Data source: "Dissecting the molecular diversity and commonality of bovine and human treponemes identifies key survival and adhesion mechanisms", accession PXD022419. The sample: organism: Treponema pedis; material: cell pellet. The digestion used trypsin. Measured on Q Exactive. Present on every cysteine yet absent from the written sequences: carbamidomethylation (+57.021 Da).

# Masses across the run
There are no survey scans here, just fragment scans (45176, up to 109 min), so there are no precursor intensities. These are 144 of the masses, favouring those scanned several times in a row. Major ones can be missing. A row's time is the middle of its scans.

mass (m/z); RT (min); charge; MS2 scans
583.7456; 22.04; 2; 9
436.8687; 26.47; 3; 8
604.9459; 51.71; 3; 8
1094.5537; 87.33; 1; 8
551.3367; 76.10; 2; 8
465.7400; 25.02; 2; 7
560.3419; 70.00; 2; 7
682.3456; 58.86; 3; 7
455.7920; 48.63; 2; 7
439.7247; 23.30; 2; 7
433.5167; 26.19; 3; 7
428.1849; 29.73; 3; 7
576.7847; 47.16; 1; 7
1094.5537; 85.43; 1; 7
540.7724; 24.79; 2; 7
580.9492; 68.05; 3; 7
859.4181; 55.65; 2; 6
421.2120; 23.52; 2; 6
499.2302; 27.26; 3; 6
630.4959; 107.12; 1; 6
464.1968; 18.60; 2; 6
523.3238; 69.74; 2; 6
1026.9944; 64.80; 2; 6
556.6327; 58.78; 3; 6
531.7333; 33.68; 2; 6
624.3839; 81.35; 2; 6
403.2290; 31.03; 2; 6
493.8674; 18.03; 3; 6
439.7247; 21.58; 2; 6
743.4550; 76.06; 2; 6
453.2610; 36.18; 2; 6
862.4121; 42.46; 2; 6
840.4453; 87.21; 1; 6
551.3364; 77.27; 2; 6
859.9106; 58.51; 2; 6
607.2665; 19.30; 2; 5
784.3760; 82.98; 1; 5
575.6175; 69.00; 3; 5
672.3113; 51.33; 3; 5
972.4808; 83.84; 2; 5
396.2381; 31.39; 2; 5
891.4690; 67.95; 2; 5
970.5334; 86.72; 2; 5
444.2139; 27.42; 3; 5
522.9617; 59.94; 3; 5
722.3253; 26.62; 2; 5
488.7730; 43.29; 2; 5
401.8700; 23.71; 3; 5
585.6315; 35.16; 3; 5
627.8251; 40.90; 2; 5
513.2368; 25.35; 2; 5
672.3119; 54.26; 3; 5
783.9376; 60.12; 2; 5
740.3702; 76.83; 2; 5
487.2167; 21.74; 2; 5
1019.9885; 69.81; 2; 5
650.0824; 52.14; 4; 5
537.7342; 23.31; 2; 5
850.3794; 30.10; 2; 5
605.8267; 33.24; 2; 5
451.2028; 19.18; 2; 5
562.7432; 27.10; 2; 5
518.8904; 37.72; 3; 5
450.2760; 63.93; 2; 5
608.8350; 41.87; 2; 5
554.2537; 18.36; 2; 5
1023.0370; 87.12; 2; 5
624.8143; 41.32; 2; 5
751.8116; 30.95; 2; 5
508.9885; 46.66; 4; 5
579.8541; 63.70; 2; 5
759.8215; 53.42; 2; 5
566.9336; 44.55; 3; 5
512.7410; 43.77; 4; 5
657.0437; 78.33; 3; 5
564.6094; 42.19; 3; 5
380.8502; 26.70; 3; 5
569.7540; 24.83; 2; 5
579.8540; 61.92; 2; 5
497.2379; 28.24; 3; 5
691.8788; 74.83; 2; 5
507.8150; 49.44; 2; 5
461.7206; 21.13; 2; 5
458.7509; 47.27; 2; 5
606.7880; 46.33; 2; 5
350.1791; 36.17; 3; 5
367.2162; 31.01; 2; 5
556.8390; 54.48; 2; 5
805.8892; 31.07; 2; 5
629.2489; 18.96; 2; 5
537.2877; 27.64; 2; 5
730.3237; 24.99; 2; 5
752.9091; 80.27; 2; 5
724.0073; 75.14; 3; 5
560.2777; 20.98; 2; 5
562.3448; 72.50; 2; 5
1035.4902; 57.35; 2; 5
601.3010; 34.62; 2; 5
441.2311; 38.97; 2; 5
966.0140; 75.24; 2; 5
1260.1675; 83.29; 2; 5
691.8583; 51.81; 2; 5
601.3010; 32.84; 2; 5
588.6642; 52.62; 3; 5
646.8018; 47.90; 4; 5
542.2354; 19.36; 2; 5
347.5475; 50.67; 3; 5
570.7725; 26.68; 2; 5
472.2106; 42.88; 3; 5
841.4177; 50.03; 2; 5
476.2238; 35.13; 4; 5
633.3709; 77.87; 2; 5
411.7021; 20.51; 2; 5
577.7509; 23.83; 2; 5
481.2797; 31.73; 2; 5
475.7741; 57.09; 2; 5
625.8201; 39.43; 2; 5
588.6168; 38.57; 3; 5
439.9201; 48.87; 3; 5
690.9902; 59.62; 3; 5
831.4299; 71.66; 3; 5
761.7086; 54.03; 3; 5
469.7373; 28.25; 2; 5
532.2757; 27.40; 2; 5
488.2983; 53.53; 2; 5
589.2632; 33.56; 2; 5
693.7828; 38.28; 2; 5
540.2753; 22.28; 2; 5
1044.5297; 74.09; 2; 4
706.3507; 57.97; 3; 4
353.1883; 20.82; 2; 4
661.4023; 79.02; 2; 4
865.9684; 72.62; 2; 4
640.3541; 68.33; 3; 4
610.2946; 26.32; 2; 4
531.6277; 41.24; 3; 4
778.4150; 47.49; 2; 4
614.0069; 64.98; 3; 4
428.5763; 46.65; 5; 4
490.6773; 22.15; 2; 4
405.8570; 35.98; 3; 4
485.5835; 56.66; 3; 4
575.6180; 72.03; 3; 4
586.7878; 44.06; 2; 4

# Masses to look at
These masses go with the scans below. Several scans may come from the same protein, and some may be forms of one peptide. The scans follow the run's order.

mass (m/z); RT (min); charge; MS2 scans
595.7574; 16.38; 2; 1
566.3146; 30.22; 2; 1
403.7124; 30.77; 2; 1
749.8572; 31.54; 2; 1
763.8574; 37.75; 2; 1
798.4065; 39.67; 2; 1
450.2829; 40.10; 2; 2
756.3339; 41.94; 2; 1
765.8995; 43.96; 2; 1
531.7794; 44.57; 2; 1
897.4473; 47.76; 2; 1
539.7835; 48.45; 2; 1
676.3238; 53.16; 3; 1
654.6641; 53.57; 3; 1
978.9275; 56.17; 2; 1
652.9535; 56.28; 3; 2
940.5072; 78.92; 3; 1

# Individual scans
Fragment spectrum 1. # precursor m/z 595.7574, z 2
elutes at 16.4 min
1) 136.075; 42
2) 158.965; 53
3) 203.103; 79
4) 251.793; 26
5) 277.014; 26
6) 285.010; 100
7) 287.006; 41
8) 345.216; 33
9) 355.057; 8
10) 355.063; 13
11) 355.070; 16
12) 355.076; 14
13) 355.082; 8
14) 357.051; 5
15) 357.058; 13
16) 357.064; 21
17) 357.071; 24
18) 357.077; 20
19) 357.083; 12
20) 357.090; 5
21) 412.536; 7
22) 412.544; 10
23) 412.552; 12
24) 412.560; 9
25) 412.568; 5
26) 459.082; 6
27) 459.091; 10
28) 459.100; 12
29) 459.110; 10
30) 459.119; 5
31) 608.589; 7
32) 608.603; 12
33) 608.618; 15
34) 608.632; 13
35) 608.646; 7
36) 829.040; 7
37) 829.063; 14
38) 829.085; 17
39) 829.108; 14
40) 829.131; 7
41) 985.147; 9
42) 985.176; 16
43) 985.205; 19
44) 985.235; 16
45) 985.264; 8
Peptide candidates: no peptide assigned

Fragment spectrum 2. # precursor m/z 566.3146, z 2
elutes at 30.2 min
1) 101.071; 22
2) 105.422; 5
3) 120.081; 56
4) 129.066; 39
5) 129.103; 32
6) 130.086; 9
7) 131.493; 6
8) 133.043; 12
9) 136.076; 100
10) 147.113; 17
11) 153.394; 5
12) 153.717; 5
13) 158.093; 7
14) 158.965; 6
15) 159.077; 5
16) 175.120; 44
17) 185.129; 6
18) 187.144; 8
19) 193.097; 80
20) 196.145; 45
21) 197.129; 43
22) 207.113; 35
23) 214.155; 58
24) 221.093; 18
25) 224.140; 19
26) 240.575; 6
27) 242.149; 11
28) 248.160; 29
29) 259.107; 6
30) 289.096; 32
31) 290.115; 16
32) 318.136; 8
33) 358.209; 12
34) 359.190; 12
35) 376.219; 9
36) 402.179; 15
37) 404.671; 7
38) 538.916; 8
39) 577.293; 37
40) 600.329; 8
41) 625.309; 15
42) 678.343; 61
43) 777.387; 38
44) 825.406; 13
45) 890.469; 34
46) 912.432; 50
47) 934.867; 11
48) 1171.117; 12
Peptide candidates:
1) QIICQIQTK: confident, 99%
Fragment ions:
1) 101.071; 22 <a1>
2) 105.422; 5 <unassigned>
3) 120.081; 56 <unassigned>
4) 129.066; 39 <unassigned>
5) 129.103; 32 <y1-H2O>
6) 130.086; 9 <y1-NH3>
7) 131.493; 6 <unassigned>
8) 133.043; 12 <immonium C(cam)>
9) 136.076; 100 <unassigned>
10) 147.113; 17 <y1>
11) 153.394; 5 <unassigned>
12) 153.717; 5 <unassigned>
13) 158.093; 7 <unassigned>
14) 158.965; 6 <unassigned>
15) 159.077; 5 <unassigned>
16) 175.120; 44 <unassigned>
17) 185.129; 6 <unassigned>
18) 187.144; 8 <unassigned>
19) 193.097; 80 <unassigned>
20) 196.145; 45 <unassigned>
21) 197.129; 43 <unassigned>
22) 207.113; 35 <unassigned>
23) 214.155; 58 <a2>
24) 221.093; 18 <unassigned>
25) 224.140; 19 <b2-H2O>
26) 240.575; 6 <unassigned>
27) 242.149; 11 <b2>
28) 248.160; 29 <y2>
29) 259.107; 6 <unassigned>
30) 289.096; 32 <unassigned>
31) 290.115; 16 <unassigned>
32) 318.136; 8 <unassigned>
33) 358.209; 12 <y3-H2O>
34) 359.190; 12 <y3-NH3>
35) 376.219; 9 <y3>
36) 402.179; 15 <int. ICQ>
37) 404.671; 7 <unassigned>
38) 538.916; 8 <unassigned>
39) 577.293; 37 <unassigned>
40) 600.329; 8 <y5-NH3>
41) 625.309; 15 <b5-H2O>
42) 678.343; 61 <unassigned>
43) 777.387; 38 <y6>
44) 825.406; 13 <unassigned>
45) 890.469; 34 <y7>
46) 912.432; 50 <unassigned>
47) 934.867; 11 <unassigned>
48) 1171.117; 12 <unassigned>

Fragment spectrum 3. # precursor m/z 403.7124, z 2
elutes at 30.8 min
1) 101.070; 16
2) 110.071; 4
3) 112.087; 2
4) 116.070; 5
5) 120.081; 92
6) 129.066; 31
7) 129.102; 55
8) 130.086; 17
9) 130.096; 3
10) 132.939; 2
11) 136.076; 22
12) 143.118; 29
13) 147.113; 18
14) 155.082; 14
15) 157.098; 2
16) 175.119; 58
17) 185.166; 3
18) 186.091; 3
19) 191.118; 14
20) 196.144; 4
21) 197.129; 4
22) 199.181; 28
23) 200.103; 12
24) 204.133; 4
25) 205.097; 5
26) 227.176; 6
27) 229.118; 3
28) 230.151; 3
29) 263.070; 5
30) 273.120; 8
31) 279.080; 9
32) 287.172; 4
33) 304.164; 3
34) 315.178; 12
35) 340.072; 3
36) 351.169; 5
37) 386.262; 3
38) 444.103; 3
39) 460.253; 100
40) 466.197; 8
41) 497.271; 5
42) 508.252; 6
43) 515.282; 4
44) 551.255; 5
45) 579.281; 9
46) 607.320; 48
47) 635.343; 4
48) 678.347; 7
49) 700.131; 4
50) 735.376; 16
Peptide candidates:
1) AGAFGIDR: confident, 99%
Fragment ions:
1) 101.070; 16 <a2>
2) 110.071; 4 <unassigned>
3) 112.087; 2 <immonium R-NH3>
4) 116.070; 5 <unassigned>
5) 120.081; 92 <immonium F>
6) 129.066; 31 <b2>
7) 129.102; 55 <unassigned>
8) 130.086; 17 <unassigned>
9) 130.096; 3 <unassigned>
10) 132.939; 2 <unassigned>
11) 136.076; 22 <unassigned>
12) 143.118; 29 <unassigned>
13) 147.113; 18 <unassigned>
14) 155.082; 14 <unassigned>
15) 157.098; 2 <unassigned>
16) 175.119; 58 <y1>
17) 185.166; 3 <unassigned>
18) 186.091; 3 <unassigned>
19) 191.118; 14 <unassigned>
20) 196.144; 4 <unassigned>
21) 197.129; 4 <unassigned>
22) 199.181; 28 <unassigned>
23) 200.103; 12 <b3>
24) 204.133; 4 <unassigned>
25) 205.097; 5 <int. FG>
26) 227.176; 6 <unassigned>
27) 229.118; 3 <int. ID>
28) 230.151; 3 <unassigned>
29) 263.070; 5 <unassigned>
30) 273.120; 8 <y2-NH3>
31) 279.080; 9 <unassigned>
32) 287.172; 4 <unassigned>
33) 304.164; 3 <y5(2+)>
34) 315.178; 12 <unassigned>
35) 340.072; 3 <unassigned>
36) 351.169; 5 <unassigned>
37) 386.262; 3 <unassigned>
38) 444.103; 3 <unassigned>
39) 460.253; 100 <y4>
40) 466.197; 8 <unassigned>
41) 497.271; 5 <unassigned>
42) 508.252; 6 <unassigned>
43) 515.282; 4 <unassigned>
44) 551.255; 5 <unassigned>
45) 579.281; 9 <unassigned>
46) 607.320; 48 <y5>
47) 635.343; 4 <unassigned>
48) 678.347; 7 <unassigned>
49) 700.131; 4 <unassigned>
50) 735.376; 16 <y7>

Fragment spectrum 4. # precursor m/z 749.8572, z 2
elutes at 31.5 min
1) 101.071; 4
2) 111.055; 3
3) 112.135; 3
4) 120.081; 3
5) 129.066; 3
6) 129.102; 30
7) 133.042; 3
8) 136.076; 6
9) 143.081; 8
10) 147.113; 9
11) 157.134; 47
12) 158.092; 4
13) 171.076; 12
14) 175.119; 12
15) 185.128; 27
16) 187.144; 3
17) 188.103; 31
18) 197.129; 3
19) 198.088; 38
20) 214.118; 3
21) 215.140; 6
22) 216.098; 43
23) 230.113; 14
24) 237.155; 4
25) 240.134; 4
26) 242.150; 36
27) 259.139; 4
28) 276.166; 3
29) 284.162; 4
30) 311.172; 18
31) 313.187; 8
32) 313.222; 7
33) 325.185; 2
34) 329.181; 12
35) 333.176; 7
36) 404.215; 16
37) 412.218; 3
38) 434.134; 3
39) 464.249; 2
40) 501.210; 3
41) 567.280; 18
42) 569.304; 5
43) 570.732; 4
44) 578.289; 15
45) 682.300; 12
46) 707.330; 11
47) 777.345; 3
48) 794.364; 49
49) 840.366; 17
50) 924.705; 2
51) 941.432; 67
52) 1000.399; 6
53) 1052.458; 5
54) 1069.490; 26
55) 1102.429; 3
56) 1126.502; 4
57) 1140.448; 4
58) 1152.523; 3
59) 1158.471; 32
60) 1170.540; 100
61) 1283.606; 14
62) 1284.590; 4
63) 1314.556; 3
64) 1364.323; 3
Peptide candidates:
1) NTITQFSENSTTR: probable, 90%
Fragment ions:
1) 101.071; 4 <immonium Q>
2) 111.055; 3 <unassigned>
3) 112.135; 3 <unassigned>
4) 120.081; 3 <immonium F>
5) 129.066; 3 <unassigned>
6) 129.102; 30 <unassigned>
7) 133.042; 3 <unassigned>
8) 136.076; 6 <unassigned>
9) 143.081; 8 <unassigned>
10) 147.113; 9 <unassigned>
11) 157.134; 47 <unassigned>
12) 158.092; 4 <y1-NH3>
13) 171.076; 12 <unassigned>
14) 175.119; 12 <y1>
15) 185.128; 27 <unassigned>
16) 187.144; 3 <int. TI-CO>
17) 188.103; 31 <a2>
18) 197.129; 3 <int. TI-H2O>
19) 198.088; 38 <b2-H2O>
20) 214.118; 3 <unassigned>
21) 215.140; 6 <int. TI>
22) 216.098; 43 <b2>
23) 230.113; 14 <int. TQ>
24) 237.155; 4 <unassigned>
25) 240.134; 4 <unassigned>
26) 242.150; 36 <unassigned>
27) 259.139; 4 <y2-NH3>
28) 276.166; 3 <y2>
29) 284.162; 4 <unassigned>
30) 311.172; 18 <b3-H2O>
31) 313.187; 8 <unassigned>
32) 313.222; 7 <unassigned>
33) 325.185; 2 <unassigned>
34) 329.181; 12 <b3>
35) 333.176; 7 <unassigned>
36) 404.215; 16 <unassigned>
37) 412.218; 3 <b4-H2O>
38) 434.134; 3 <unassigned>
39) 464.249; 2 <y4>
40) 501.210; 3 <unassigned>
41) 567.280; 18 <unassigned>
42) 569.304; 5 <unassigned>
43) 570.732; 4 <unassigned>
44) 578.289; 15 <y5>
45) 682.300; 12 <unassigned>
46) 707.330; 11 <y6>
47) 777.345; 3 <y7-NH3>
48) 794.364; 49 <y7>
49) 840.366; 17 <unassigned>
50) 924.705; 2 <unassigned>
51) 941.432; 67 <y8>
52) 1000.399; 6 <unassigned>
53) 1052.458; 5 <y9-NH3>
54) 1069.490; 26 <y9>
55) 1102.429; 3 <unassigned>
56) 1126.502; 4 <unassigned>
57) 1140.448; 4 <unassigned>
58) 1152.523; 3 <y10-H2O>
59) 1158.471; 32 <unassigned>
60) 1170.540; 100 <y10>
61) 1283.606; 14 <unassigned>
62) 1284.590; 4 <unassigned>
63) 1314.556; 3 <unassigned>
64) 1364.323; 3 <unassigned>

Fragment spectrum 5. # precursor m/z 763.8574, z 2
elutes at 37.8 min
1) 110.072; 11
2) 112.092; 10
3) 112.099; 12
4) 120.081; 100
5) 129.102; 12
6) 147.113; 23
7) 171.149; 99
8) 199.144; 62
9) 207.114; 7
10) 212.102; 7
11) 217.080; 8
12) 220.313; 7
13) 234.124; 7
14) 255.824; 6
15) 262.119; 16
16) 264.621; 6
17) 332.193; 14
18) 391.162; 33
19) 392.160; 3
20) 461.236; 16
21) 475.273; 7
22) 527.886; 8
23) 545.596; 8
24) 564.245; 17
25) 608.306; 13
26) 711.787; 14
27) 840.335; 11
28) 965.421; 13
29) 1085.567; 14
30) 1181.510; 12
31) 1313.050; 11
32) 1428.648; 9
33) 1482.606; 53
Peptide candidates:
1) VVFSEENNFENAK: probable, 90%
Fragment ions:
1) 110.072; 11 <unassigned>
2) 112.092; 10 <unassigned>
3) 112.099; 12 <unassigned>
4) 120.081; 100 <immonium F>
5) 129.102; 12 <y1-H2O>
6) 147.113; 23 <y1>
7) 171.149; 99 <a2>
8) 199.144; 62 <b2>
9) 207.114; 7 <unassigned>
10) 212.102; 7 <unassigned>
11) 217.080; 8 <int. SE>
12) 220.313; 7 <unassigned>
13) 234.124; 7 <int. NF-CO>
14) 255.824; 6 <unassigned>
15) 262.119; 16 <int. NF>
16) 264.621; 6 <unassigned>
17) 332.193; 14 <y3>
18) 391.162; 33 <int. NFE>
19) 392.160; 3 <unassigned>
20) 461.236; 16 <y4>
21) 475.273; 7 <unassigned>
22) 527.886; 8 <unassigned>
23) 545.596; 8 <unassigned>
24) 564.245; 17 <unassigned>
25) 608.306; 13 <y5>
26) 711.787; 14 <unassigned>
27) 840.335; 11 <unassigned>
28) 965.421; 13 <unassigned>
29) 1085.567; 14 <unassigned>
30) 1181.510; 12 <y10>
31) 1313.050; 11 <unassigned>
32) 1428.648; 9 <unassigned>
33) 1482.606; 53 <unassigned>

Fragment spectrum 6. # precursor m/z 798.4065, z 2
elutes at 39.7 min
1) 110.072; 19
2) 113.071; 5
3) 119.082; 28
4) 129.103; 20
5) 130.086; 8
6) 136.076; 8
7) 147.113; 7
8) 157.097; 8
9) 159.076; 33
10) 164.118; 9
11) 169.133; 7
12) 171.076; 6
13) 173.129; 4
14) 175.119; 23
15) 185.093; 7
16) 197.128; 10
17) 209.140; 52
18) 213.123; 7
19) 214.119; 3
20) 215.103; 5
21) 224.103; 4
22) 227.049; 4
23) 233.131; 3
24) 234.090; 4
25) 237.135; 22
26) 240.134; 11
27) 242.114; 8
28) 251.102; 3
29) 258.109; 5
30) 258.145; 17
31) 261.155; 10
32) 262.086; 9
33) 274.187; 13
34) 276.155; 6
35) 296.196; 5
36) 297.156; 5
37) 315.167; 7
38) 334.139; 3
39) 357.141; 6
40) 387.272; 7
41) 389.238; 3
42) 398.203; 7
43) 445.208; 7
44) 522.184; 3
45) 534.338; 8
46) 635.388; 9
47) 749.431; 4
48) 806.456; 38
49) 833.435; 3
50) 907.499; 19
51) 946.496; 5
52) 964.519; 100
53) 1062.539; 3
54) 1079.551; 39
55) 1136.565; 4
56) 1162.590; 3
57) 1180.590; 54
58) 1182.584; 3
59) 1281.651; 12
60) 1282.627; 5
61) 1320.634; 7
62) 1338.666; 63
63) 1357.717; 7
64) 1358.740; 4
Peptide candidates:
1) TGVGTTDGTGNTFIVR: confident, 99%
Fragment ions:
1) 110.072; 19 <unassigned>
2) 113.071; 5 <unassigned>
3) 119.082; 28 <unassigned>
4) 129.103; 20 <int. GV-CO>
5) 130.086; 8 <unassigned>
6) 136.076; 8 <unassigned>
7) 147.113; 7 <unassigned>
8) 157.097; 8 <int. GV>
9) 159.076; 33 <b2>
10) 164.118; 9 <unassigned>
11) 169.133; 7 <unassigned>
12) 171.076; 6 <unassigned>
13) 173.129; 4 <unassigned>
14) 175.119; 23 <y1>
15) 185.093; 7 <unassigned>
16) 197.128; 10 <unassigned>
17) 209.140; 52 <unassigned>
18) 213.123; 7 <unassigned>
19) 214.119; 3 <int. GVG>
20) 215.103; 5 <unassigned>
21) 224.103; 4 <unassigned>
22) 227.049; 4 <unassigned>
23) 233.131; 3 <unassigned>
24) 234.090; 4 <unassigned>
25) 237.135; 22 <unassigned>
26) 240.134; 11 <b3-H2O>
27) 242.114; 8 <unassigned>
28) 251.102; 3 <unassigned>
29) 258.109; 5 <unassigned>
30) 258.145; 17 <b3>
31) 261.155; 10 <unassigned>
32) 262.086; 9 <unassigned>
33) 274.187; 13 <y2>
34) 276.155; 6 <unassigned>
35) 296.196; 5 <unassigned>
36) 297.156; 5 <b4-H2O>
37) 315.167; 7 <b4>
38) 334.139; 3 <unassigned>
39) 357.141; 6 <unassigned>
40) 387.272; 7 <y3>
41) 389.238; 3 <unassigned>
42) 398.203; 7 <b5-H2O>
43) 445.208; 7 <unassigned>
44) 522.184; 3 <unassigned>
45) 534.338; 8 <y4>
46) 635.388; 9 <y5>
47) 749.431; 4 <y6>
48) 806.456; 38 <y7>
49) 833.435; 3 <unassigned>
50) 907.499; 19 <y8>
51) 946.496; 5 <unassigned>
52) 964.519; 100 <y9>
53) 1062.539; 3 <unassigned>
54) 1079.551; 39 <y10>
55) 1136.565; 4 <unassigned>
56) 1162.590; 3 <y11-H2O>
57) 1180.590; 54 <y11>
58) 1182.584; 3 <unassigned>
59) 1281.651; 12 <y12>
60) 1282.627; 5 <unassigned>
61) 1320.634; 7 <unassigned>
62) 1338.666; 63 <y13>
63) 1357.717; 7 <unassigned>
64) 1358.740; 4 <unassigned>

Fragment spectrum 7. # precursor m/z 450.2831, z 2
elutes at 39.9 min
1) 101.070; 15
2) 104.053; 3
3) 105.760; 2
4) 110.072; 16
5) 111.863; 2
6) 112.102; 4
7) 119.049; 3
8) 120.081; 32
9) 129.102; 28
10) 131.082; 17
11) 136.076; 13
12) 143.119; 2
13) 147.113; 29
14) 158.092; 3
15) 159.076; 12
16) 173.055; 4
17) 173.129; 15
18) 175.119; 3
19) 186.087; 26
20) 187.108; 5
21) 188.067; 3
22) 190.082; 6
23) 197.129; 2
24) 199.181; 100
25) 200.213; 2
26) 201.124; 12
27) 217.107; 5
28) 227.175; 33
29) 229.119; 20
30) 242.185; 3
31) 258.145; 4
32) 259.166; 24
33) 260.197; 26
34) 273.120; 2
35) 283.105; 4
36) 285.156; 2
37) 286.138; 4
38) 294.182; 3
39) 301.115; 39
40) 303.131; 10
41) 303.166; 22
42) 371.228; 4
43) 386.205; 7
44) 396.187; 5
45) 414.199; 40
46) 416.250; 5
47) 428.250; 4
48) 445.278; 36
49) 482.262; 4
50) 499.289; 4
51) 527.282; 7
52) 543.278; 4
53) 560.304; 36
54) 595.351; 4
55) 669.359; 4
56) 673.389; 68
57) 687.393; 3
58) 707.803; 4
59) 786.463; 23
Peptide candidates:
1) ILLDGQIK: confident, 98%
Fragment ions:
1) 101.070; 15 <immonium Q>
2) 104.053; 3 <unassigned>
3) 105.760; 2 <unassigned>
4) 110.072; 16 <unassigned>
5) 111.863; 2 <unassigned>
6) 112.102; 4 <unassigned>
7) 119.049; 3 <unassigned>
8) 120.081; 32 <unassigned>
9) 129.102; 28 <y1-H2O>
10) 131.082; 17 <unassigned>
11) 136.076; 13 <unassigned>
12) 143.119; 2 <unassigned>
13) 147.113; 29 <y1>
14) 158.092; 3 <int. GQ-CO>
15) 159.076; 12 <unassigned>
16) 173.055; 4 <int. DG>
17) 173.129; 15 <unassigned>
18) 175.119; 3 <unassigned>
19) 186.087; 26 <int. GQ>
20) 187.108; 5 <unassigned>
21) 188.067; 3 <unassigned>
22) 190.082; 6 <unassigned>
23) 197.129; 2 <unassigned>
24) 199.181; 100 <a2>
25) 200.213; 2 <unassigned>
26) 201.124; 12 <int. LD-CO>
27) 217.107; 5 <unassigned>
28) 227.175; 33 <b2>
29) 229.119; 20 <int. LD>
30) 242.185; 3 <y2-H2O>
31) 258.145; 4 <unassigned>
32) 259.166; 24 <unassigned>
33) 260.197; 26 <y2>
34) 273.120; 2 <unassigned>
35) 283.105; 4 <unassigned>
36) 285.156; 2 <unassigned>
37) 286.138; 4 <int. LDG>
38) 294.182; 3 <unassigned>
39) 301.115; 39 <int. DGQ>
40) 303.131; 10 <unassigned>
41) 303.166; 22 <unassigned>
42) 371.228; 4 <y3-NH3>
43) 386.205; 7 <unassigned>
44) 396.187; 5 <unassigned>
45) 414.199; 40 <int. LDGQ>
46) 416.250; 5 <unassigned>
47) 428.250; 4 <y4-NH3>
48) 445.278; 36 <y4>
49) 482.262; 4 <unassigned>
50) 499.289; 4 <unassigned>
51) 527.282; 7 <unassigned>
52) 543.278; 4 <y5-NH3>
53) 560.304; 36 <y5>
54) 595.351; 4 <unassigned>
55) 669.359; 4 <unassigned>
56) 673.389; 68 <y6>
57) 687.393; 3 <unassigned>
58) 707.803; 4 <unassigned>
59) 786.463; 23 <unassigned>

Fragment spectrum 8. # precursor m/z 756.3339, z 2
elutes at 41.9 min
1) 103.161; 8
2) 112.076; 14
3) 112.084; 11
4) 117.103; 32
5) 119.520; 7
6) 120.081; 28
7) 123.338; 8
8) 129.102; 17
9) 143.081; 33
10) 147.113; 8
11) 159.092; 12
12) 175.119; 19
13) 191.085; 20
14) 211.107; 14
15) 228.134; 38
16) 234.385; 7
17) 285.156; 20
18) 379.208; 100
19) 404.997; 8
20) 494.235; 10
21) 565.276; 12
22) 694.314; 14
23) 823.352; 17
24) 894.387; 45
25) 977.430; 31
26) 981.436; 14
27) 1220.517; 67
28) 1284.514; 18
Peptide candidates:
1) VQGWM[Oxidation]AEEADGFR: confident, 99%
Fragment ions:
1) 103.161; 8 <unassigned>
2) 112.076; 14 <unassigned>
3) 112.084; 11 <unassigned>
4) 117.103; 32 <unassigned>
5) 119.520; 7 <unassigned>
6) 120.081; 28 <immonium F>
7) 123.338; 8 <unassigned>
8) 129.102; 17 <unassigned>
9) 143.081; 33 <unassigned>
10) 147.113; 8 <unassigned>
11) 159.092; 12 <immonium W>
12) 175.119; 19 <y1>
13) 191.085; 20 <unassigned>
14) 211.107; 14 <b2-NH3>
15) 228.134; 38 <b2>
16) 234.385; 7 <unassigned>
17) 285.156; 20 <b3>
18) 379.208; 100 <y3>
19) 404.997; 8 <unassigned>
20) 494.235; 10 <y4>
21) 565.276; 12 <y5>
22) 694.314; 14 <y6>
23) 823.352; 17 <y7>
24) 894.387; 45 <y8>
25) 977.430; 31 <y9-CH4SO>
26) 981.436; 14 <unassigned>
27) 1220.517; 67 <unassigned>
28) 1284.514; 18 <y11>

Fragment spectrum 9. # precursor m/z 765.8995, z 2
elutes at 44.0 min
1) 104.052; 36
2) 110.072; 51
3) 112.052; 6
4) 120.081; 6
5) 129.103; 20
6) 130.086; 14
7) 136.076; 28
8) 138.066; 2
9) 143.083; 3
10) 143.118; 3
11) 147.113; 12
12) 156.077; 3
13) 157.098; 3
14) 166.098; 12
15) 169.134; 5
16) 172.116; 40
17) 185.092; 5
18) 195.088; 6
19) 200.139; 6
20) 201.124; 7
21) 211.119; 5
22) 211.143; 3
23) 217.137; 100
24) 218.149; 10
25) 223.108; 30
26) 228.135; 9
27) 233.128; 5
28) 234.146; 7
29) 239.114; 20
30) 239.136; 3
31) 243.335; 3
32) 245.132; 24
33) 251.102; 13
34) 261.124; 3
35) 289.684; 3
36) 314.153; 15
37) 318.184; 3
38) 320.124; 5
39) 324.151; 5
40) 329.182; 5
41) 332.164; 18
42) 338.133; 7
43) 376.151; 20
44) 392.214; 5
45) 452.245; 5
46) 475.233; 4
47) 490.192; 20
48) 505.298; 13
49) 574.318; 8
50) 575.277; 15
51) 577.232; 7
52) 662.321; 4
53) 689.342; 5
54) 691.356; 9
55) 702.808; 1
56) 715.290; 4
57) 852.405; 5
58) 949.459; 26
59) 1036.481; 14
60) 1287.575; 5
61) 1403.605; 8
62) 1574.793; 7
Peptide candidates:
1) HTFNINLGEIGTSK: probable, 90%
Fragment ions:
1) 104.052; 36 <unassigned>
2) 110.072; 51 <immonium H>
3) 112.052; 6 <unassigned>
4) 120.081; 6 <immonium F>
5) 129.103; 20 <y1-H2O>
6) 130.086; 14 <y1-NH3>
7) 136.076; 28 <unassigned>
8) 138.066; 2 <unassigned>
9) 143.083; 3 <unassigned>
10) 143.118; 3 <unassigned>
11) 147.113; 12 <y1>
12) 156.077; 3 <unassigned>
13) 157.098; 3 <unassigned>
14) 166.098; 12 <unassigned>
15) 169.134; 5 <unassigned>
16) 172.116; 40 <unassigned>
17) 185.092; 5 <unassigned>
18) 195.088; 6 <unassigned>
19) 200.139; 6 <unassigned>
20) 201.124; 7 <unassigned>
21) 211.119; 5 <a2>
22) 211.143; 3 <unassigned>
23) 217.137; 100 <unassigned>
24) 218.149; 10 <unassigned>
25) 223.108; 30 <unassigned>
26) 228.135; 9 <unassigned>
27) 233.128; 5 <unassigned>
28) 234.146; 7 <y2>
29) 239.114; 20 <b2>
30) 239.136; 3 <unassigned>
31) 243.335; 3 <unassigned>
32) 245.132; 24 <unassigned>
33) 251.102; 13 <unassigned>
34) 261.124; 3 <unassigned>
35) 289.684; 3 <unassigned>
36) 314.153; 15 <unassigned>
37) 318.184; 3 <unassigned>
38) 320.124; 5 <unassigned>
39) 324.151; 5 <unassigned>
40) 329.182; 5 <unassigned>
41) 332.164; 18 <unassigned>
42) 338.133; 7 <unassigned>
43) 376.151; 20 <unassigned>
44) 392.214; 5 <y4>
45) 452.245; 5 <unassigned>
46) 475.233; 4 <unassigned>
47) 490.192; 20 <unassigned>
48) 505.298; 13 <y5>
49) 574.318; 8 <unassigned>
50) 575.277; 15 <unassigned>
51) 577.232; 7 <unassigned>
52) 662.321; 4 <unassigned>
53) 689.342; 5 <unassigned>
54) 691.356; 9 <y7>
55) 702.808; 1 <unassigned>
56) 715.290; 4 <unassigned>
57) 852.405; 5 <unassigned>
58) 949.459; 26 <unassigned>
59) 1036.481; 14 <unassigned>
60) 1287.575; 5 <unassigned>
61) 1403.605; 8 <unassigned>
62) 1574.793; 7 <unassigned>

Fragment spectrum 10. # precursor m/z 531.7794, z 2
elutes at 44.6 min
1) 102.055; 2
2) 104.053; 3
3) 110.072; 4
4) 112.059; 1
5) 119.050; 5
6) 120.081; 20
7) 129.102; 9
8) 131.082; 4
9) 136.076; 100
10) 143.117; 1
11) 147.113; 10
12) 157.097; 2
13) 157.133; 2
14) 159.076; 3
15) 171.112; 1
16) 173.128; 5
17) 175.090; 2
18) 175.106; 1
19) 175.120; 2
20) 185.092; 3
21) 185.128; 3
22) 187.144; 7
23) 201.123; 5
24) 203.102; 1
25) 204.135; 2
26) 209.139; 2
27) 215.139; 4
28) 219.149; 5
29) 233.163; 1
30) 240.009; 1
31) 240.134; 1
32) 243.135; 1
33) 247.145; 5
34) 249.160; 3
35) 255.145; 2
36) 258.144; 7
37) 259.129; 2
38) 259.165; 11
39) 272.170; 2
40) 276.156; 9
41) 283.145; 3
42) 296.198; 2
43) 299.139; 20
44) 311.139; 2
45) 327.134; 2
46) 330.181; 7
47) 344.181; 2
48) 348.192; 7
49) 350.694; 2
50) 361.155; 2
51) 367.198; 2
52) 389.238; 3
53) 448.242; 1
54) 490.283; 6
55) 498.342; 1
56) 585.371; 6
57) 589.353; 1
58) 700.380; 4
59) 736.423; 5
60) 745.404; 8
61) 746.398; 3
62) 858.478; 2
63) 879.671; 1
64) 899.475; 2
Peptide candidates:
1) YYFVTIEK: confident, 99%
Fragment ions:
1) 102.055; 2 <immonium E>
2) 104.053; 3 <unassigned>
3) 110.072; 4 <unassigned>
4) 112.059; 1 <unassigned>
5) 119.050; 5 <unassigned>
6) 120.081; 20 <immonium F>
7) 129.102; 9 <y1-H2O>
8) 131.082; 4 <unassigned>
9) 136.076; 100 <immonium Y>
10) 143.117; 1 <unassigned>
11) 147.113; 10 <y1>
12) 157.097; 2 <unassigned>
13) 157.133; 2 <unassigned>
14) 159.076; 3 <unassigned>
15) 171.112; 1 <unassigned>
16) 173.128; 5 <int. VT-CO>
17) 175.090; 2 <unassigned>
18) 175.106; 1 <unassigned>
19) 175.120; 2 <unassigned>
20) 185.092; 3 <unassigned>
21) 185.128; 3 <unassigned>
22) 187.144; 7 <int. TI-CO>
23) 201.123; 5 <int. VT>
24) 203.102; 1 <unassigned>
25) 204.135; 2 <unassigned>
26) 209.139; 2 <unassigned>
27) 215.139; 4 <int. TI>
28) 219.149; 5 <int. FV-CO>
29) 233.163; 1 <unassigned>
30) 240.009; 1 <unassigned>
31) 240.134; 1 <unassigned>
32) 243.135; 1 <int. IE>
33) 247.145; 5 <int. FV>
34) 249.160; 3 <unassigned>
35) 255.145; 2 <unassigned>
36) 258.144; 7 <y2-H2O>
37) 259.129; 2 <y2-NH3>
38) 259.165; 11 <unassigned>
39) 272.170; 2 <unassigned>
40) 276.156; 9 <y2>
41) 283.145; 3 <int. YF-CO>
42) 296.198; 2 <unassigned>
43) 299.139; 20 <a2>
44) 311.139; 2 <int. YF>
45) 327.134; 2 <b2>
46) 330.181; 7 <int. FVT-H2O>
47) 344.181; 2 <int. TIE>
48) 348.192; 7 <int. FVT>
49) 350.694; 2 <unassigned>
50) 361.155; 2 <unassigned>
51) 367.198; 2 <unassigned>
52) 389.238; 3 <y3>
53) 448.242; 1 <unassigned>
54) 490.283; 6 <y4>
55) 498.342; 1 <unassigned>
56) 585.371; 6 <unassigned>
57) 589.353; 1 <y5>
58) 700.380; 4 <unassigned>
59) 736.423; 5 <y6>
60) 745.404; 8 <unassigned>
61) 746.398; 3 <unassigned>
62) 858.478; 2 <unassigned>
63) 879.671; 1 <unassigned>
64) 899.475; 2 <y7>

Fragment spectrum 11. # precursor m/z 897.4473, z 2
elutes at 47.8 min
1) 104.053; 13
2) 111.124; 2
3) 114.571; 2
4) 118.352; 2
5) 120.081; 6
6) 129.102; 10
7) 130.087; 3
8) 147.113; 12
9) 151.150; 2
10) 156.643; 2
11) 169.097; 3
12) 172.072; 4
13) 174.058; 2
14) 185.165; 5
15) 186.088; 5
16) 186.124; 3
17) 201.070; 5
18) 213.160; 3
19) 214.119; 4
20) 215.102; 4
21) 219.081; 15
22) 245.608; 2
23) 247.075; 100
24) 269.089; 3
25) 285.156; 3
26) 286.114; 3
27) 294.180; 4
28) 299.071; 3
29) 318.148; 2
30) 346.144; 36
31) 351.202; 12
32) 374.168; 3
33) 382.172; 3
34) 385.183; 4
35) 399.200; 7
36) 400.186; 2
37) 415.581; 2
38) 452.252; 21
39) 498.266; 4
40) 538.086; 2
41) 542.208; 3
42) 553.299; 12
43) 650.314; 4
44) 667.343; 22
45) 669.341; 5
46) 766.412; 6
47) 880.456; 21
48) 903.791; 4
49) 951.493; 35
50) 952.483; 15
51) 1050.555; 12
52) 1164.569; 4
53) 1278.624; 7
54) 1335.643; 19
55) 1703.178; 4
Peptide candidates:
1) MDVIGNNVANVNTTGFK: confident, 99%
Fragment ions:
1) 104.053; 13 <immonium M>
2) 111.124; 2 <unassigned>
3) 114.571; 2 <unassigned>
4) 118.352; 2 <unassigned>
5) 120.081; 6 <immonium F>
6) 129.102; 10 <y1-H2O>
7) 130.087; 3 <y1-NH3>
8) 147.113; 12 <y1>
9) 151.150; 2 <unassigned>
10) 156.643; 2 <unassigned>
11) 169.097; 3 <unassigned>
12) 172.072; 4 <int. GN>
13) 174.058; 2 <unassigned>
14) 185.165; 5 <int. VI-CO>
15) 186.088; 5 <int. AN>
16) 186.124; 3 <int. NV-CO>
17) 201.070; 5 <unassigned>
18) 213.160; 3 <int. VI>
19) 214.119; 4 <int. NV>
20) 215.102; 4 <int. DV>
21) 219.081; 15 <a2>
22) 245.608; 2 <unassigned>
23) 247.075; 100 <b2>
24) 269.089; 3 <unassigned>
25) 285.156; 3 <int. IGN>
26) 286.114; 3 <int. GNN>
27) 294.180; 4 <y2>
28) 299.071; 3 <unassigned>
29) 318.148; 2 <a3>
30) 346.144; 36 <b3>
31) 351.202; 12 <y3>
32) 374.168; 3 <int. NTTG>
33) 382.172; 3 <unassigned>
34) 385.183; 4 <int. GNNV>
35) 399.200; 7 <int. IGNN>
36) 400.186; 2 <unassigned>
37) 415.581; 2 <unassigned>
38) 452.252; 21 <y4>
39) 498.266; 4 <unassigned>
40) 538.086; 2 <unassigned>
41) 542.208; 3 <unassigned>
42) 553.299; 12 <y5>
43) 650.314; 4 <y6-NH3>
44) 667.343; 22 <y6>
45) 669.341; 5 <unassigned>
46) 766.412; 6 <y7>
47) 880.456; 21 <y8>
48) 903.791; 4 <unassigned>
49) 951.493; 35 <y9>
50) 952.483; 15 <unassigned>
51) 1050.555; 12 <y10>
52) 1164.569; 4 <unassigned>
53) 1278.624; 7 <unassigned>
54) 1335.643; 19 <unassigned>
55) 1703.178; 4 <unassigned>

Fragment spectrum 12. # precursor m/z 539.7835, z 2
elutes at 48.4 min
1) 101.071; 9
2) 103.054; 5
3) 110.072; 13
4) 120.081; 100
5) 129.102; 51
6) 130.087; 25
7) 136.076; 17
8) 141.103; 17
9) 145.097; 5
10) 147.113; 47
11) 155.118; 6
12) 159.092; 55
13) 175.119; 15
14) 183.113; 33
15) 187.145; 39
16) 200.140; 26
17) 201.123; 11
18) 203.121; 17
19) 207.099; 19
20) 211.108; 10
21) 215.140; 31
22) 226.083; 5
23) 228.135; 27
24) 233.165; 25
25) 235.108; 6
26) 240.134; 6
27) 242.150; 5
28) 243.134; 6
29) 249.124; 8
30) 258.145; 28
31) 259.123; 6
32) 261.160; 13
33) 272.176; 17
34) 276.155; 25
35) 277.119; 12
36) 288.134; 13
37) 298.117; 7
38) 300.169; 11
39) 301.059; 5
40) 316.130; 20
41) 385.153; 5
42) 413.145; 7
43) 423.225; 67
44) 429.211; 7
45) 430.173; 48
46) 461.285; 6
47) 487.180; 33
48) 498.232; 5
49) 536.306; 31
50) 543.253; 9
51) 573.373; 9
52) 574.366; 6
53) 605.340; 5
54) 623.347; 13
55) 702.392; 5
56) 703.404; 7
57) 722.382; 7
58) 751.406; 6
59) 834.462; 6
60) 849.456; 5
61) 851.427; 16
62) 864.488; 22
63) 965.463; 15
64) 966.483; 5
Peptide candidates:
1) INEWIFEK: confident, 99%
Fragment ions:
1) 101.071; 9 <unassigned>
2) 103.054; 5 <unassigned>
3) 110.072; 13 <unassigned>
4) 120.081; 100 <immonium F>
5) 129.102; 51 <y1-H2O>
6) 130.087; 25 <y1-NH3>
7) 136.076; 17 <unassigned>
8) 141.103; 17 <unassigned>
9) 145.097; 5 <unassigned>
10) 147.113; 47 <y1>
11) 155.118; 6 <unassigned>
12) 159.092; 55 <immonium W>
13) 175.119; 15 <unassigned>
14) 183.113; 33 <unassigned>
15) 187.145; 39 <unassigned>
16) 200.140; 26 <a2>
17) 201.123; 11 <unassigned>
18) 203.121; 17 <unassigned>
19) 207.099; 19 <unassigned>
20) 211.108; 10 <b2-NH3>
21) 215.140; 31 <unassigned>
22) 226.083; 5 <unassigned>
23) 228.135; 27 <b2>
24) 233.165; 25 <int. IF-CO>
25) 235.108; 6 <unassigned>
26) 240.134; 6 <unassigned>
27) 242.150; 5 <unassigned>
28) 243.134; 6 <unassigned>
29) 249.124; 8 <int. FE-CO>
30) 258.145; 28 <y2-H2O>
31) 259.123; 6 <unassigned>
32) 261.160; 13 <int. IF>
33) 272.176; 17 <int. WI-CO>
34) 276.155; 25 <y2>
35) 277.119; 12 <int. FE>
36) 288.134; 13 <int. EW-CO>
37) 298.117; 7 <int. EW-H2O>
38) 300.169; 11 <int. WI>
39) 301.059; 5 <unassigned>
40) 316.130; 20 <int. EW>
41) 385.153; 5 <unassigned>
42) 413.145; 7 <unassigned>
43) 423.225; 67 <y3>
44) 429.211; 7 <int. EWI>
45) 430.173; 48 <int. NEW>
46) 461.285; 6 <unassigned>
47) 487.180; 33 <unassigned>
48) 498.232; 5 <unassigned>
49) 536.306; 31 <y4>
50) 543.253; 9 <b4>
51) 573.373; 9 <unassigned>
52) 574.366; 6 <unassigned>
53) 605.340; 5 <unassigned>
54) 623.347; 13 <unassigned>
55) 702.392; 5 <unassigned>
56) 703.404; 7 <unassigned>
57) 722.382; 7 <y5>
58) 751.406; 6 <unassigned>
59) 834.462; 6 <unassigned>
60) 849.456; 5 <unassigned>
61) 851.427; 16 <y6>
62) 864.488; 22 <unassigned>
63) 965.463; 15 <y7>
64) 966.483; 5 <unassigned>

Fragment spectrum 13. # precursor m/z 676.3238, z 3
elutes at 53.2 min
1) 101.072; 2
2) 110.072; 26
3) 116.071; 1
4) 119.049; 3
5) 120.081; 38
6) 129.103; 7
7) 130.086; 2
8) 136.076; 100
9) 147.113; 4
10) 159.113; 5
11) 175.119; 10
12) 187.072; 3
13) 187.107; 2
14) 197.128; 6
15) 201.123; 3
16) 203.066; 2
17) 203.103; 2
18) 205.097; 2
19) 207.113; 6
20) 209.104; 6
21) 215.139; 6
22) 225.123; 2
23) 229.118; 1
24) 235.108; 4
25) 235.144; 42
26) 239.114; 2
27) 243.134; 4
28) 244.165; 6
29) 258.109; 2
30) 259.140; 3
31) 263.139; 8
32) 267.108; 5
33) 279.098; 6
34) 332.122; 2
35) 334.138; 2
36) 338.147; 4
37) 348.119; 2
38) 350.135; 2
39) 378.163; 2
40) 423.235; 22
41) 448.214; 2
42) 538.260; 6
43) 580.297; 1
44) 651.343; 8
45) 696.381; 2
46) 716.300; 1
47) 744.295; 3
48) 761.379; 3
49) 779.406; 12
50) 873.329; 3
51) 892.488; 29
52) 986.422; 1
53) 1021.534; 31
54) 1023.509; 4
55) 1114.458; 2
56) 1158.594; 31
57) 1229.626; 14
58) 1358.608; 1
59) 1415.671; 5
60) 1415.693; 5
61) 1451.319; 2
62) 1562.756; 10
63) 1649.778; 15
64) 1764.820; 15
Peptide candidates:
1) VYDSFGEAHELQIDFTR: confident, 99%
Fragment ions:
1) 101.072; 2 <immonium Q>
2) 110.072; 26 <immonium H>
3) 116.071; 1 <unassigned>
4) 119.049; 3 <unassigned>
5) 120.081; 38 <immonium F>
6) 129.103; 7 <unassigned>
7) 130.086; 2 <unassigned>
8) 136.076; 100 <immonium Y>
9) 147.113; 4 <unassigned>
10) 159.113; 5 <unassigned>
11) 175.119; 10 <y1>
12) 187.072; 3 <int. GE>
13) 187.107; 2 <unassigned>
14) 197.128; 6 <unassigned>
15) 201.123; 3 <int. ID-CO>
16) 203.066; 2 <int. DS>
17) 203.103; 2 <unassigned>
18) 205.097; 2 <int. FG>
19) 207.113; 6 <int. SF-CO>
20) 209.104; 6 <int. AH>
21) 215.139; 6 <int. EL-CO>
22) 225.123; 2 <int. EL-H2O>
23) 229.118; 1 <int. ID>
24) 235.108; 4 <int. SF>
25) 235.144; 42 <a2>
26) 239.114; 2 <int. HE-CO>
27) 243.134; 4 <int. EL>
28) 244.165; 6 <unassigned>
29) 258.109; 2 <int. GEA>
30) 259.140; 3 <y2-NH3>
31) 263.139; 8 <b2>
32) 267.108; 5 <int. HE>
33) 279.098; 6 <int. YD>
34) 332.122; 2 <int. DSF-H2O>
35) 334.138; 2 <int. FGE>
36) 338.147; 4 <int. EAH>
37) 348.119; 2 <unassigned>
38) 350.135; 2 <int. DSF>
39) 378.163; 2 <b3>
40) 423.235; 22 <y3>
41) 448.214; 2 <unassigned>
42) 538.260; 6 <y4>
43) 580.297; 1 <unassigned>
44) 651.343; 8 <y5>
45) 696.381; 2 <unassigned>
46) 716.300; 1 <unassigned>
47) 744.295; 3 <unassigned>
48) 761.379; 3 <unassigned>
49) 779.406; 12 <y6>
50) 873.329; 3 <unassigned>
51) 892.488; 29 <y7>
52) 986.422; 1 <unassigned>
53) 1021.534; 31 <y8>
54) 1023.509; 4 <unassigned>
55) 1114.458; 2 <unassigned>
56) 1158.594; 31 <y9>
57) 1229.626; 14 <y10>
58) 1358.608; 1 <b12-H2O>
59) 1415.671; 5 <unassigned>
60) 1415.693; 5 <y12>
61) 1451.319; 2 <unassigned>
62) 1562.756; 10 <y13>
63) 1649.778; 15 <y14>
64) 1764.820; 15 <y15>

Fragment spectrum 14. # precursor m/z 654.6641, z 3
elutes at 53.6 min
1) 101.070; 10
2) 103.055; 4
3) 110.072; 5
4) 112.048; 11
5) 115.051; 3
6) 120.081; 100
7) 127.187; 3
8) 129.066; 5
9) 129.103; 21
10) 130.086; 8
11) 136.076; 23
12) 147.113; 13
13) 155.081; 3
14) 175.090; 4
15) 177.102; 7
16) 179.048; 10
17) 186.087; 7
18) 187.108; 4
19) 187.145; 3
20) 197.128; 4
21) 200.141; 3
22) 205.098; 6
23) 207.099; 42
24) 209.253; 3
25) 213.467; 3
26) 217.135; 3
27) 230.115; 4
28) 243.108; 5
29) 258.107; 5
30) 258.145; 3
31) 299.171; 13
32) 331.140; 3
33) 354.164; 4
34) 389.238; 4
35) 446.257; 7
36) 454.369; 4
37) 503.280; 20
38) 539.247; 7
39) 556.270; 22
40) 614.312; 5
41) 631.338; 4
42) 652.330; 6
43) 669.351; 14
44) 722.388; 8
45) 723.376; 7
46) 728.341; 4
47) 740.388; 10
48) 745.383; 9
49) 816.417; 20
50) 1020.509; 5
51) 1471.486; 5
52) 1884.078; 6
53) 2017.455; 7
Peptide candidates:
1) QEIGQIAMAGFANQGGLEK: confident, 99%
Fragment ions:
1) 101.070; 10 <a1>
2) 103.055; 4 <unassigned>
3) 110.072; 5 <unassigned>
4) 112.048; 11 <unassigned>
5) 115.051; 3 <int. GG>
6) 120.081; 100 <immonium F>
7) 127.187; 3 <unassigned>
8) 129.066; 5 <int. AG>
9) 129.103; 21 <y1-H2O>
10) 130.086; 8 <y1-NH3>
11) 136.076; 23 <unassigned>
12) 147.113; 13 <y1>
13) 155.081; 3 <unassigned>
14) 175.090; 4 <unassigned>
15) 177.102; 7 <int. GF-CO>
16) 179.048; 10 <unassigned>
17) 186.087; 7 <int. GQ>
18) 187.108; 4 <unassigned>
19) 187.145; 3 <unassigned>
20) 197.128; 4 <unassigned>
21) 200.141; 3 <unassigned>
22) 205.098; 6 <int. GF>
23) 207.099; 42 <unassigned>
24) 209.253; 3 <unassigned>
25) 213.467; 3 <unassigned>
26) 217.135; 3 <unassigned>
27) 230.115; 4 <a2>
28) 243.108; 5 <int. NQ>
29) 258.107; 5 <b2>
30) 258.145; 3 <y2-H2O>
31) 299.171; 13 <int. IGQ>
32) 331.140; 3 <int. AMAG>
33) 354.164; 4 <b3-NH3>
34) 389.238; 4 <y3>
35) 446.257; 7 <y4>
36) 454.369; 4 <unassigned>
37) 503.280; 20 <y5>
38) 539.247; 7 <b5-NH3>
39) 556.270; 22 <b5>
40) 614.312; 5 <y6-NH3>
41) 631.338; 4 <y6>
42) 652.330; 6 <b6-NH3>
43) 669.351; 14 <b6>
44) 722.388; 8 <b7-H2O>
45) 723.376; 7 <unassigned>
46) 728.341; 4 <unassigned>
47) 740.388; 10 <b7>
48) 745.383; 9 <y7>
49) 816.417; 20 <y8>
50) 1020.509; 5 <y10>
51) 1471.486; 5 <unassigned>
52) 1884.078; 6 <unassigned>
53) 2017.455; 7 <unassigned>

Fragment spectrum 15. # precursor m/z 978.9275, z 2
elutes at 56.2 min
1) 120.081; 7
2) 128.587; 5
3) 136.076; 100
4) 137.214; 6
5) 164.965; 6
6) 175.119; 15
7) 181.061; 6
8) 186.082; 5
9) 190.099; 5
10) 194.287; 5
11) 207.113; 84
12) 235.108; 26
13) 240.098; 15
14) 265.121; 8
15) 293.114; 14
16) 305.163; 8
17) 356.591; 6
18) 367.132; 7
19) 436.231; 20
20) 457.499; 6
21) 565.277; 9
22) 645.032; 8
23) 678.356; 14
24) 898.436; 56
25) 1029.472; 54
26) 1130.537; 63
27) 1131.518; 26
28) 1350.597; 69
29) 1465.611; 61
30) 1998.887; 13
Peptide candidates:
1) AYEQDGYTMGYLENFR: confident, 99%
Fragment ions:
1) 120.081; 7 <immonium F>
2) 128.587; 5 <unassigned>
3) 136.076; 100 <immonium Y>
4) 137.214; 6 <unassigned>
5) 164.965; 6 <unassigned>
6) 175.119; 15 <y1>
7) 181.061; 6 <unassigned>
8) 186.082; 5 <unassigned>
9) 190.099; 5 <unassigned>
10) 194.287; 5 <unassigned>
11) 207.113; 84 <a2>
12) 235.108; 26 <b2>
13) 240.098; 15 <unassigned>
14) 265.121; 8 <unassigned>
15) 293.114; 14 <int. YE>
16) 305.163; 8 <y2-NH3>
17) 356.591; 6 <unassigned>
18) 367.132; 7 <unassigned>
19) 436.231; 20 <y3>
20) 457.499; 6 <unassigned>
21) 565.277; 9 <y4>
22) 645.032; 8 <unassigned>
23) 678.356; 14 <y5>
24) 898.436; 56 <y7>
25) 1029.472; 54 <y8>
26) 1130.537; 63 <y9>
27) 1131.518; 26 <unassigned>
28) 1350.597; 69 <y11>
29) 1465.611; 61 <unassigned>
30) 1998.887; 13 <unassigned>

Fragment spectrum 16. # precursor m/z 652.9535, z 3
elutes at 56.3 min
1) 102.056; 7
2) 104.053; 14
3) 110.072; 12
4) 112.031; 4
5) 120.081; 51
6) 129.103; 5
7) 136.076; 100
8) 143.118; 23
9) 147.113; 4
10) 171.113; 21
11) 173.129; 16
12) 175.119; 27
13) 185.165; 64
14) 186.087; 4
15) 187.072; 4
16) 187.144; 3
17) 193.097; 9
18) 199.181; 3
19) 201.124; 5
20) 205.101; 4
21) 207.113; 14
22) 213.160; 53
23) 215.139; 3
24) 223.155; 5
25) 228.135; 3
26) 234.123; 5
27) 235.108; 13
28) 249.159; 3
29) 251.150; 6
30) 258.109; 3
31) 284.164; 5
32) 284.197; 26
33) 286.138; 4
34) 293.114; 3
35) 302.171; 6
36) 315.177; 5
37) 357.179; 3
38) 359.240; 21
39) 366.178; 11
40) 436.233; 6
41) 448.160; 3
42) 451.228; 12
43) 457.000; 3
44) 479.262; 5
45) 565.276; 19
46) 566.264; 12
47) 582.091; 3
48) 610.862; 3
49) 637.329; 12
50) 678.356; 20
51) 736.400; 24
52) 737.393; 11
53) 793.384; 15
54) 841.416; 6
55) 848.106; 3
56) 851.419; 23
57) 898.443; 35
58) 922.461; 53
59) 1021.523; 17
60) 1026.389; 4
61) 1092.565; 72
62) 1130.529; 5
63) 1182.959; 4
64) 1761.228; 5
Same neutral mass as scan 15, at another charge and at about the same time. Shared peaks include that scan's b2, y1, y3, y4, y5, y7 and y9.
Peptide candidates:
1) AYEQDGYTMGYLENFR: confident, 99%
Fragment ions:
1) 102.056; 7 <immonium E>
2) 104.053; 14 <immonium M>
3) 110.072; 12 <unassigned>
4) 112.031; 4 <unassigned>
5) 120.081; 51 <immonium F>
6) 129.103; 5 <unassigned>
7) 136.076; 100 <immonium Y>
8) 143.118; 23 <unassigned>
9) 147.113; 4 <unassigned>
10) 171.113; 21 <unassigned>
11) 173.129; 16 <unassigned>
12) 175.119; 27 <y1>
13) 185.165; 64 <unassigned>
14) 186.087; 4 <unassigned>
15) 187.072; 4 <unassigned>
16) 187.144; 3 <unassigned>
17) 193.097; 9 <unassigned>
18) 199.181; 3 <unassigned>
19) 201.124; 5 <unassigned>
20) 205.101; 4 <unassigned>
21) 207.113; 14 <a2>
22) 213.160; 53 <unassigned>
23) 215.139; 3 <unassigned>
24) 223.155; 5 <unassigned>
25) 228.135; 3 <unassigned>
26) 234.123; 5 <unassigned>
27) 235.108; 13 <b2>
28) 249.159; 3 <unassigned>
29) 251.150; 6 <unassigned>
30) 258.109; 3 <unassigned>
31) 284.164; 5 <unassigned>
32) 284.197; 26 <unassigned>
33) 286.138; 4 <unassigned>
34) 293.114; 3 <unassigned>
35) 302.171; 6 <unassigned>
36) 315.177; 5 <unassigned>
37) 357.179; 3 <int. LEN>
38) 359.240; 21 <unassigned>
39) 366.178; 11 <unassigned>
40) 436.233; 6 <y3>
41) 448.160; 3 <unassigned>
42) 451.228; 12 <unassigned>
43) 457.000; 3 <unassigned>
44) 479.262; 5 <unassigned>
45) 565.276; 19 <y4>
46) 566.264; 12 <unassigned>
47) 582.091; 3 <unassigned>
48) 610.862; 3 <unassigned>
49) 637.329; 12 <unassigned>
50) 678.356; 20 <y5>
51) 736.400; 24 <unassigned>
52) 737.393; 11 <unassigned>
53) 793.384; 15 <unassigned>
54) 841.416; 6 <y6>
55) 848.106; 3 <unassigned>
56) 851.419; 23 <unassigned>
57) 898.443; 35 <y7>
58) 922.461; 53 <unassigned>
59) 1021.523; 17 <unassigned>
60) 1026.389; 4 <unassigned>
61) 1092.565; 72 <unassigned>
62) 1130.529; 5 <y9>
63) 1182.959; 4 <unassigned>
64) 1761.228; 5 <unassigned>
Likely co-fragmented peptide: IVAVADVYDALR, 2+, precursor 652.87. Ions: b2 at 213.16, b3 at 284.20, y3 at 359.24, y5 at 637.33, y6 at 736.40, y8 at 922.46, y10 at 1092.57

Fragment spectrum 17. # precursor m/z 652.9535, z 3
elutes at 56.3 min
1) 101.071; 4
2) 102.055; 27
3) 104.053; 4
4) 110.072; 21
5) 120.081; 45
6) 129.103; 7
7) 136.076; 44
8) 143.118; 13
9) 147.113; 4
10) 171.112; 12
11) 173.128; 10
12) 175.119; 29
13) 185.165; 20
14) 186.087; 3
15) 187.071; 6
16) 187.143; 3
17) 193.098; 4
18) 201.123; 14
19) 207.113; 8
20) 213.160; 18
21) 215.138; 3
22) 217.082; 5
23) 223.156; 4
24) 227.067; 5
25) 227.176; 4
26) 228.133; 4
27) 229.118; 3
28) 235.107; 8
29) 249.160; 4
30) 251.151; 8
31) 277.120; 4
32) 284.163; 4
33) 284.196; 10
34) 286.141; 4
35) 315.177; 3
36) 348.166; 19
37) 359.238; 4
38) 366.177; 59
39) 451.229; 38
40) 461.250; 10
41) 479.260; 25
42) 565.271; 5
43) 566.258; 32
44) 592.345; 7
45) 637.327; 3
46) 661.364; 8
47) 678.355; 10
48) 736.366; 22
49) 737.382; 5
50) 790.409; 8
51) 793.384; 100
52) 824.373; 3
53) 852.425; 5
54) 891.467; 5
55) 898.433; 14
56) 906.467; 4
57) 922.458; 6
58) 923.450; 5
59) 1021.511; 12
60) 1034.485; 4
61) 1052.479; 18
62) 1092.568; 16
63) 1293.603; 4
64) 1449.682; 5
Same precursor as scan 16 and at about the same time. Recurring here: scan 16's b2, y1, y4, y5 and y7.
Peptide candidates:
1) AYEQDGYTMGYLENFR: probable, 90%
Fragment ions:
1) 101.071; 4 <immonium Q>
2) 102.055; 27 <immonium E>
3) 104.053; 4 <immonium M>
4) 110.072; 21 <unassigned>
5) 120.081; 45 <immonium F>
6) 129.103; 7 <unassigned>
7) 136.076; 44 <immonium Y>
8) 143.118; 13 <unassigned>
9) 147.113; 4 <unassigned>
10) 171.112; 12 <unassigned>
11) 173.128; 10 <unassigned>
12) 175.119; 29 <y1>
13) 185.165; 20 <unassigned>
14) 186.087; 3 <unassigned>
15) 187.071; 6 <unassigned>
16) 187.143; 3 <unassigned>
17) 193.098; 4 <unassigned>
18) 201.123; 14 <unassigned>
19) 207.113; 8 <a2>
20) 213.160; 18 <unassigned>
21) 215.138; 3 <unassigned>
22) 217.082; 5 <unassigned>
23) 223.156; 4 <unassigned>
24) 227.067; 5 <unassigned>
25) 227.176; 4 <unassigned>
26) 228.133; 4 <unassigned>
27) 229.118; 3 <unassigned>
28) 235.107; 8 <b2>
29) 249.160; 4 <unassigned>
30) 251.151; 8 <unassigned>
31) 277.120; 4 <unassigned>
32) 284.163; 4 <unassigned>
33) 284.196; 10 <unassigned>
34) 286.141; 4 <unassigned>
35) 315.177; 3 <unassigned>
36) 348.166; 19 <unassigned>
37) 359.238; 4 <unassigned>
38) 366.177; 59 <unassigned>
39) 451.229; 38 <unassigned>
40) 461.250; 10 <unassigned>
41) 479.260; 25 <unassigned>
42) 565.271; 5 <y4>
43) 566.258; 32 <unassigned>
44) 592.345; 7 <unassigned>
45) 637.327; 3 <unassigned>
46) 661.364; 8 <unassigned>
47) 678.355; 10 <y5>
48) 736.366; 22 <unassigned>
49) 737.382; 5 <unassigned>
50) 790.409; 8 <unassigned>
51) 793.384; 100 <unassigned>
52) 824.373; 3 <unassigned>
53) 852.425; 5 <unassigned>
54) 891.467; 5 <unassigned>
55) 898.433; 14 <y7>
56) 906.467; 4 <unassigned>
57) 922.458; 6 <unassigned>
58) 923.450; 5 <unassigned>
59) 1021.511; 12 <unassigned>
60) 1034.485; 4 <unassigned>
61) 1052.479; 18 <unassigned>
62) 1092.568; 16 <unassigned>
63) 1293.603; 4 <y10>
64) 1449.682; 5 <unassigned>
Likely co-fragmented peptide: EVHILSEEDLGGLDFER, 3+, precursor 653.32. Ions: b2 at 229.12, b3 at 366.18, y3 at 451.23, b4 at 479.26, y4 at 566.26, b5 at 592.35, y6 at 736.37, y7 at 793.38, y8 at 906.47

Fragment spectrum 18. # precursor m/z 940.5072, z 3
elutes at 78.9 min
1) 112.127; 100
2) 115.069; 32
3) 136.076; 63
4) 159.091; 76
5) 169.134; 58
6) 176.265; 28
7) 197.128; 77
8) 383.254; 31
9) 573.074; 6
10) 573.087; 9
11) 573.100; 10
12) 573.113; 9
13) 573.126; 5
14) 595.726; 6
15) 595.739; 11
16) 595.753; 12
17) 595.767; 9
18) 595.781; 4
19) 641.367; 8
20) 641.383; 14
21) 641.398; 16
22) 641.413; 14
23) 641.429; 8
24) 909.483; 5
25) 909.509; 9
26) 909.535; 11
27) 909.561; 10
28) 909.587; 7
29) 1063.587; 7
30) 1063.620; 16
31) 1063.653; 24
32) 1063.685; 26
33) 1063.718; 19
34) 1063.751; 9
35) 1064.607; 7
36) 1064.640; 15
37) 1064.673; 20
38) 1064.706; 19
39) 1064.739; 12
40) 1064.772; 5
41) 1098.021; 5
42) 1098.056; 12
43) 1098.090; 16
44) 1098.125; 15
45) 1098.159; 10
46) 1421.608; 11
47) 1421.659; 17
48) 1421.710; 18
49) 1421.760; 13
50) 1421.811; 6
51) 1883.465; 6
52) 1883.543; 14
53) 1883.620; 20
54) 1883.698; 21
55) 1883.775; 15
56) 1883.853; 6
Peptide candidates: no peptide assigned

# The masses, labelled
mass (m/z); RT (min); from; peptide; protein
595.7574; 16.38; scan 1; unknown; -
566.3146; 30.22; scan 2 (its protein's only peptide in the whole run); QIICQIQTK; Uncharacterized protein (S6A8N8) (rests on one peptide)
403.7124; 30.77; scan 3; AGAFGIDR; flgE
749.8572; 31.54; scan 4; NTITQFSENSTTR; flgE
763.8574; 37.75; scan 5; VVFSEENNFENAK; Putative amidase domain-containing protein (S5ZWY1)
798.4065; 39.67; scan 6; TGVGTTDGTGNTFIVR; flgE
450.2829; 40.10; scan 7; ILLDGQIK; HD domain-containing protein (S6A0X3)
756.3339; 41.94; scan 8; VQGWM[Oxidation]AEEADGFR; flgE
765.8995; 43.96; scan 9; HTFNINLGEIGTSK; flgE
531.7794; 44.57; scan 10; YYFVTIEK; Putative amidase domain-containing protein (S5ZWY1)
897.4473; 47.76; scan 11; MDVIGNNVANVNTTGFK; flgE
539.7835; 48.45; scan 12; INEWIFEK; HD domain-containing protein (S6A0X3)
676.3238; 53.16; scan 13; VYDSFGEAHELQIDFTR; flgE
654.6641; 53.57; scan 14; QEIGQIAMAGFANQGGLEK; flgE
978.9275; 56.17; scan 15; AYEQDGYTMGYLENFR; flgE
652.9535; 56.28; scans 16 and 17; AYEQDGYTMGYLENFR; flgE
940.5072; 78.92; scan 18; unknown; -

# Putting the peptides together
- Scans 3, 4, 6, 8, 9, 11, 13, 14, 15, 16 and 17: 9 peptides of Flagellar hook protein FlgE (flgE, S5ZSP0, Treponema pedis). These scans cover residues 1-17, 97-104, 117-129, 189-205, 231-246, 292-334 and 351-369 of its 445 residues.
- Scans 5 and 10: 2 peptides of Putative amidase domain-containing protein (TPE_0025, S5ZWY1, Treponema pedis). These scans cover residues 102-109 and 165-177 of its 370 residues.
- Scans 7 and 12: 2 peptides of HD domain-containing protein (TPE_1934, S6A0X3, Treponema pedis). These scans cover residues 97-104 and 312-319 of its 398 residues.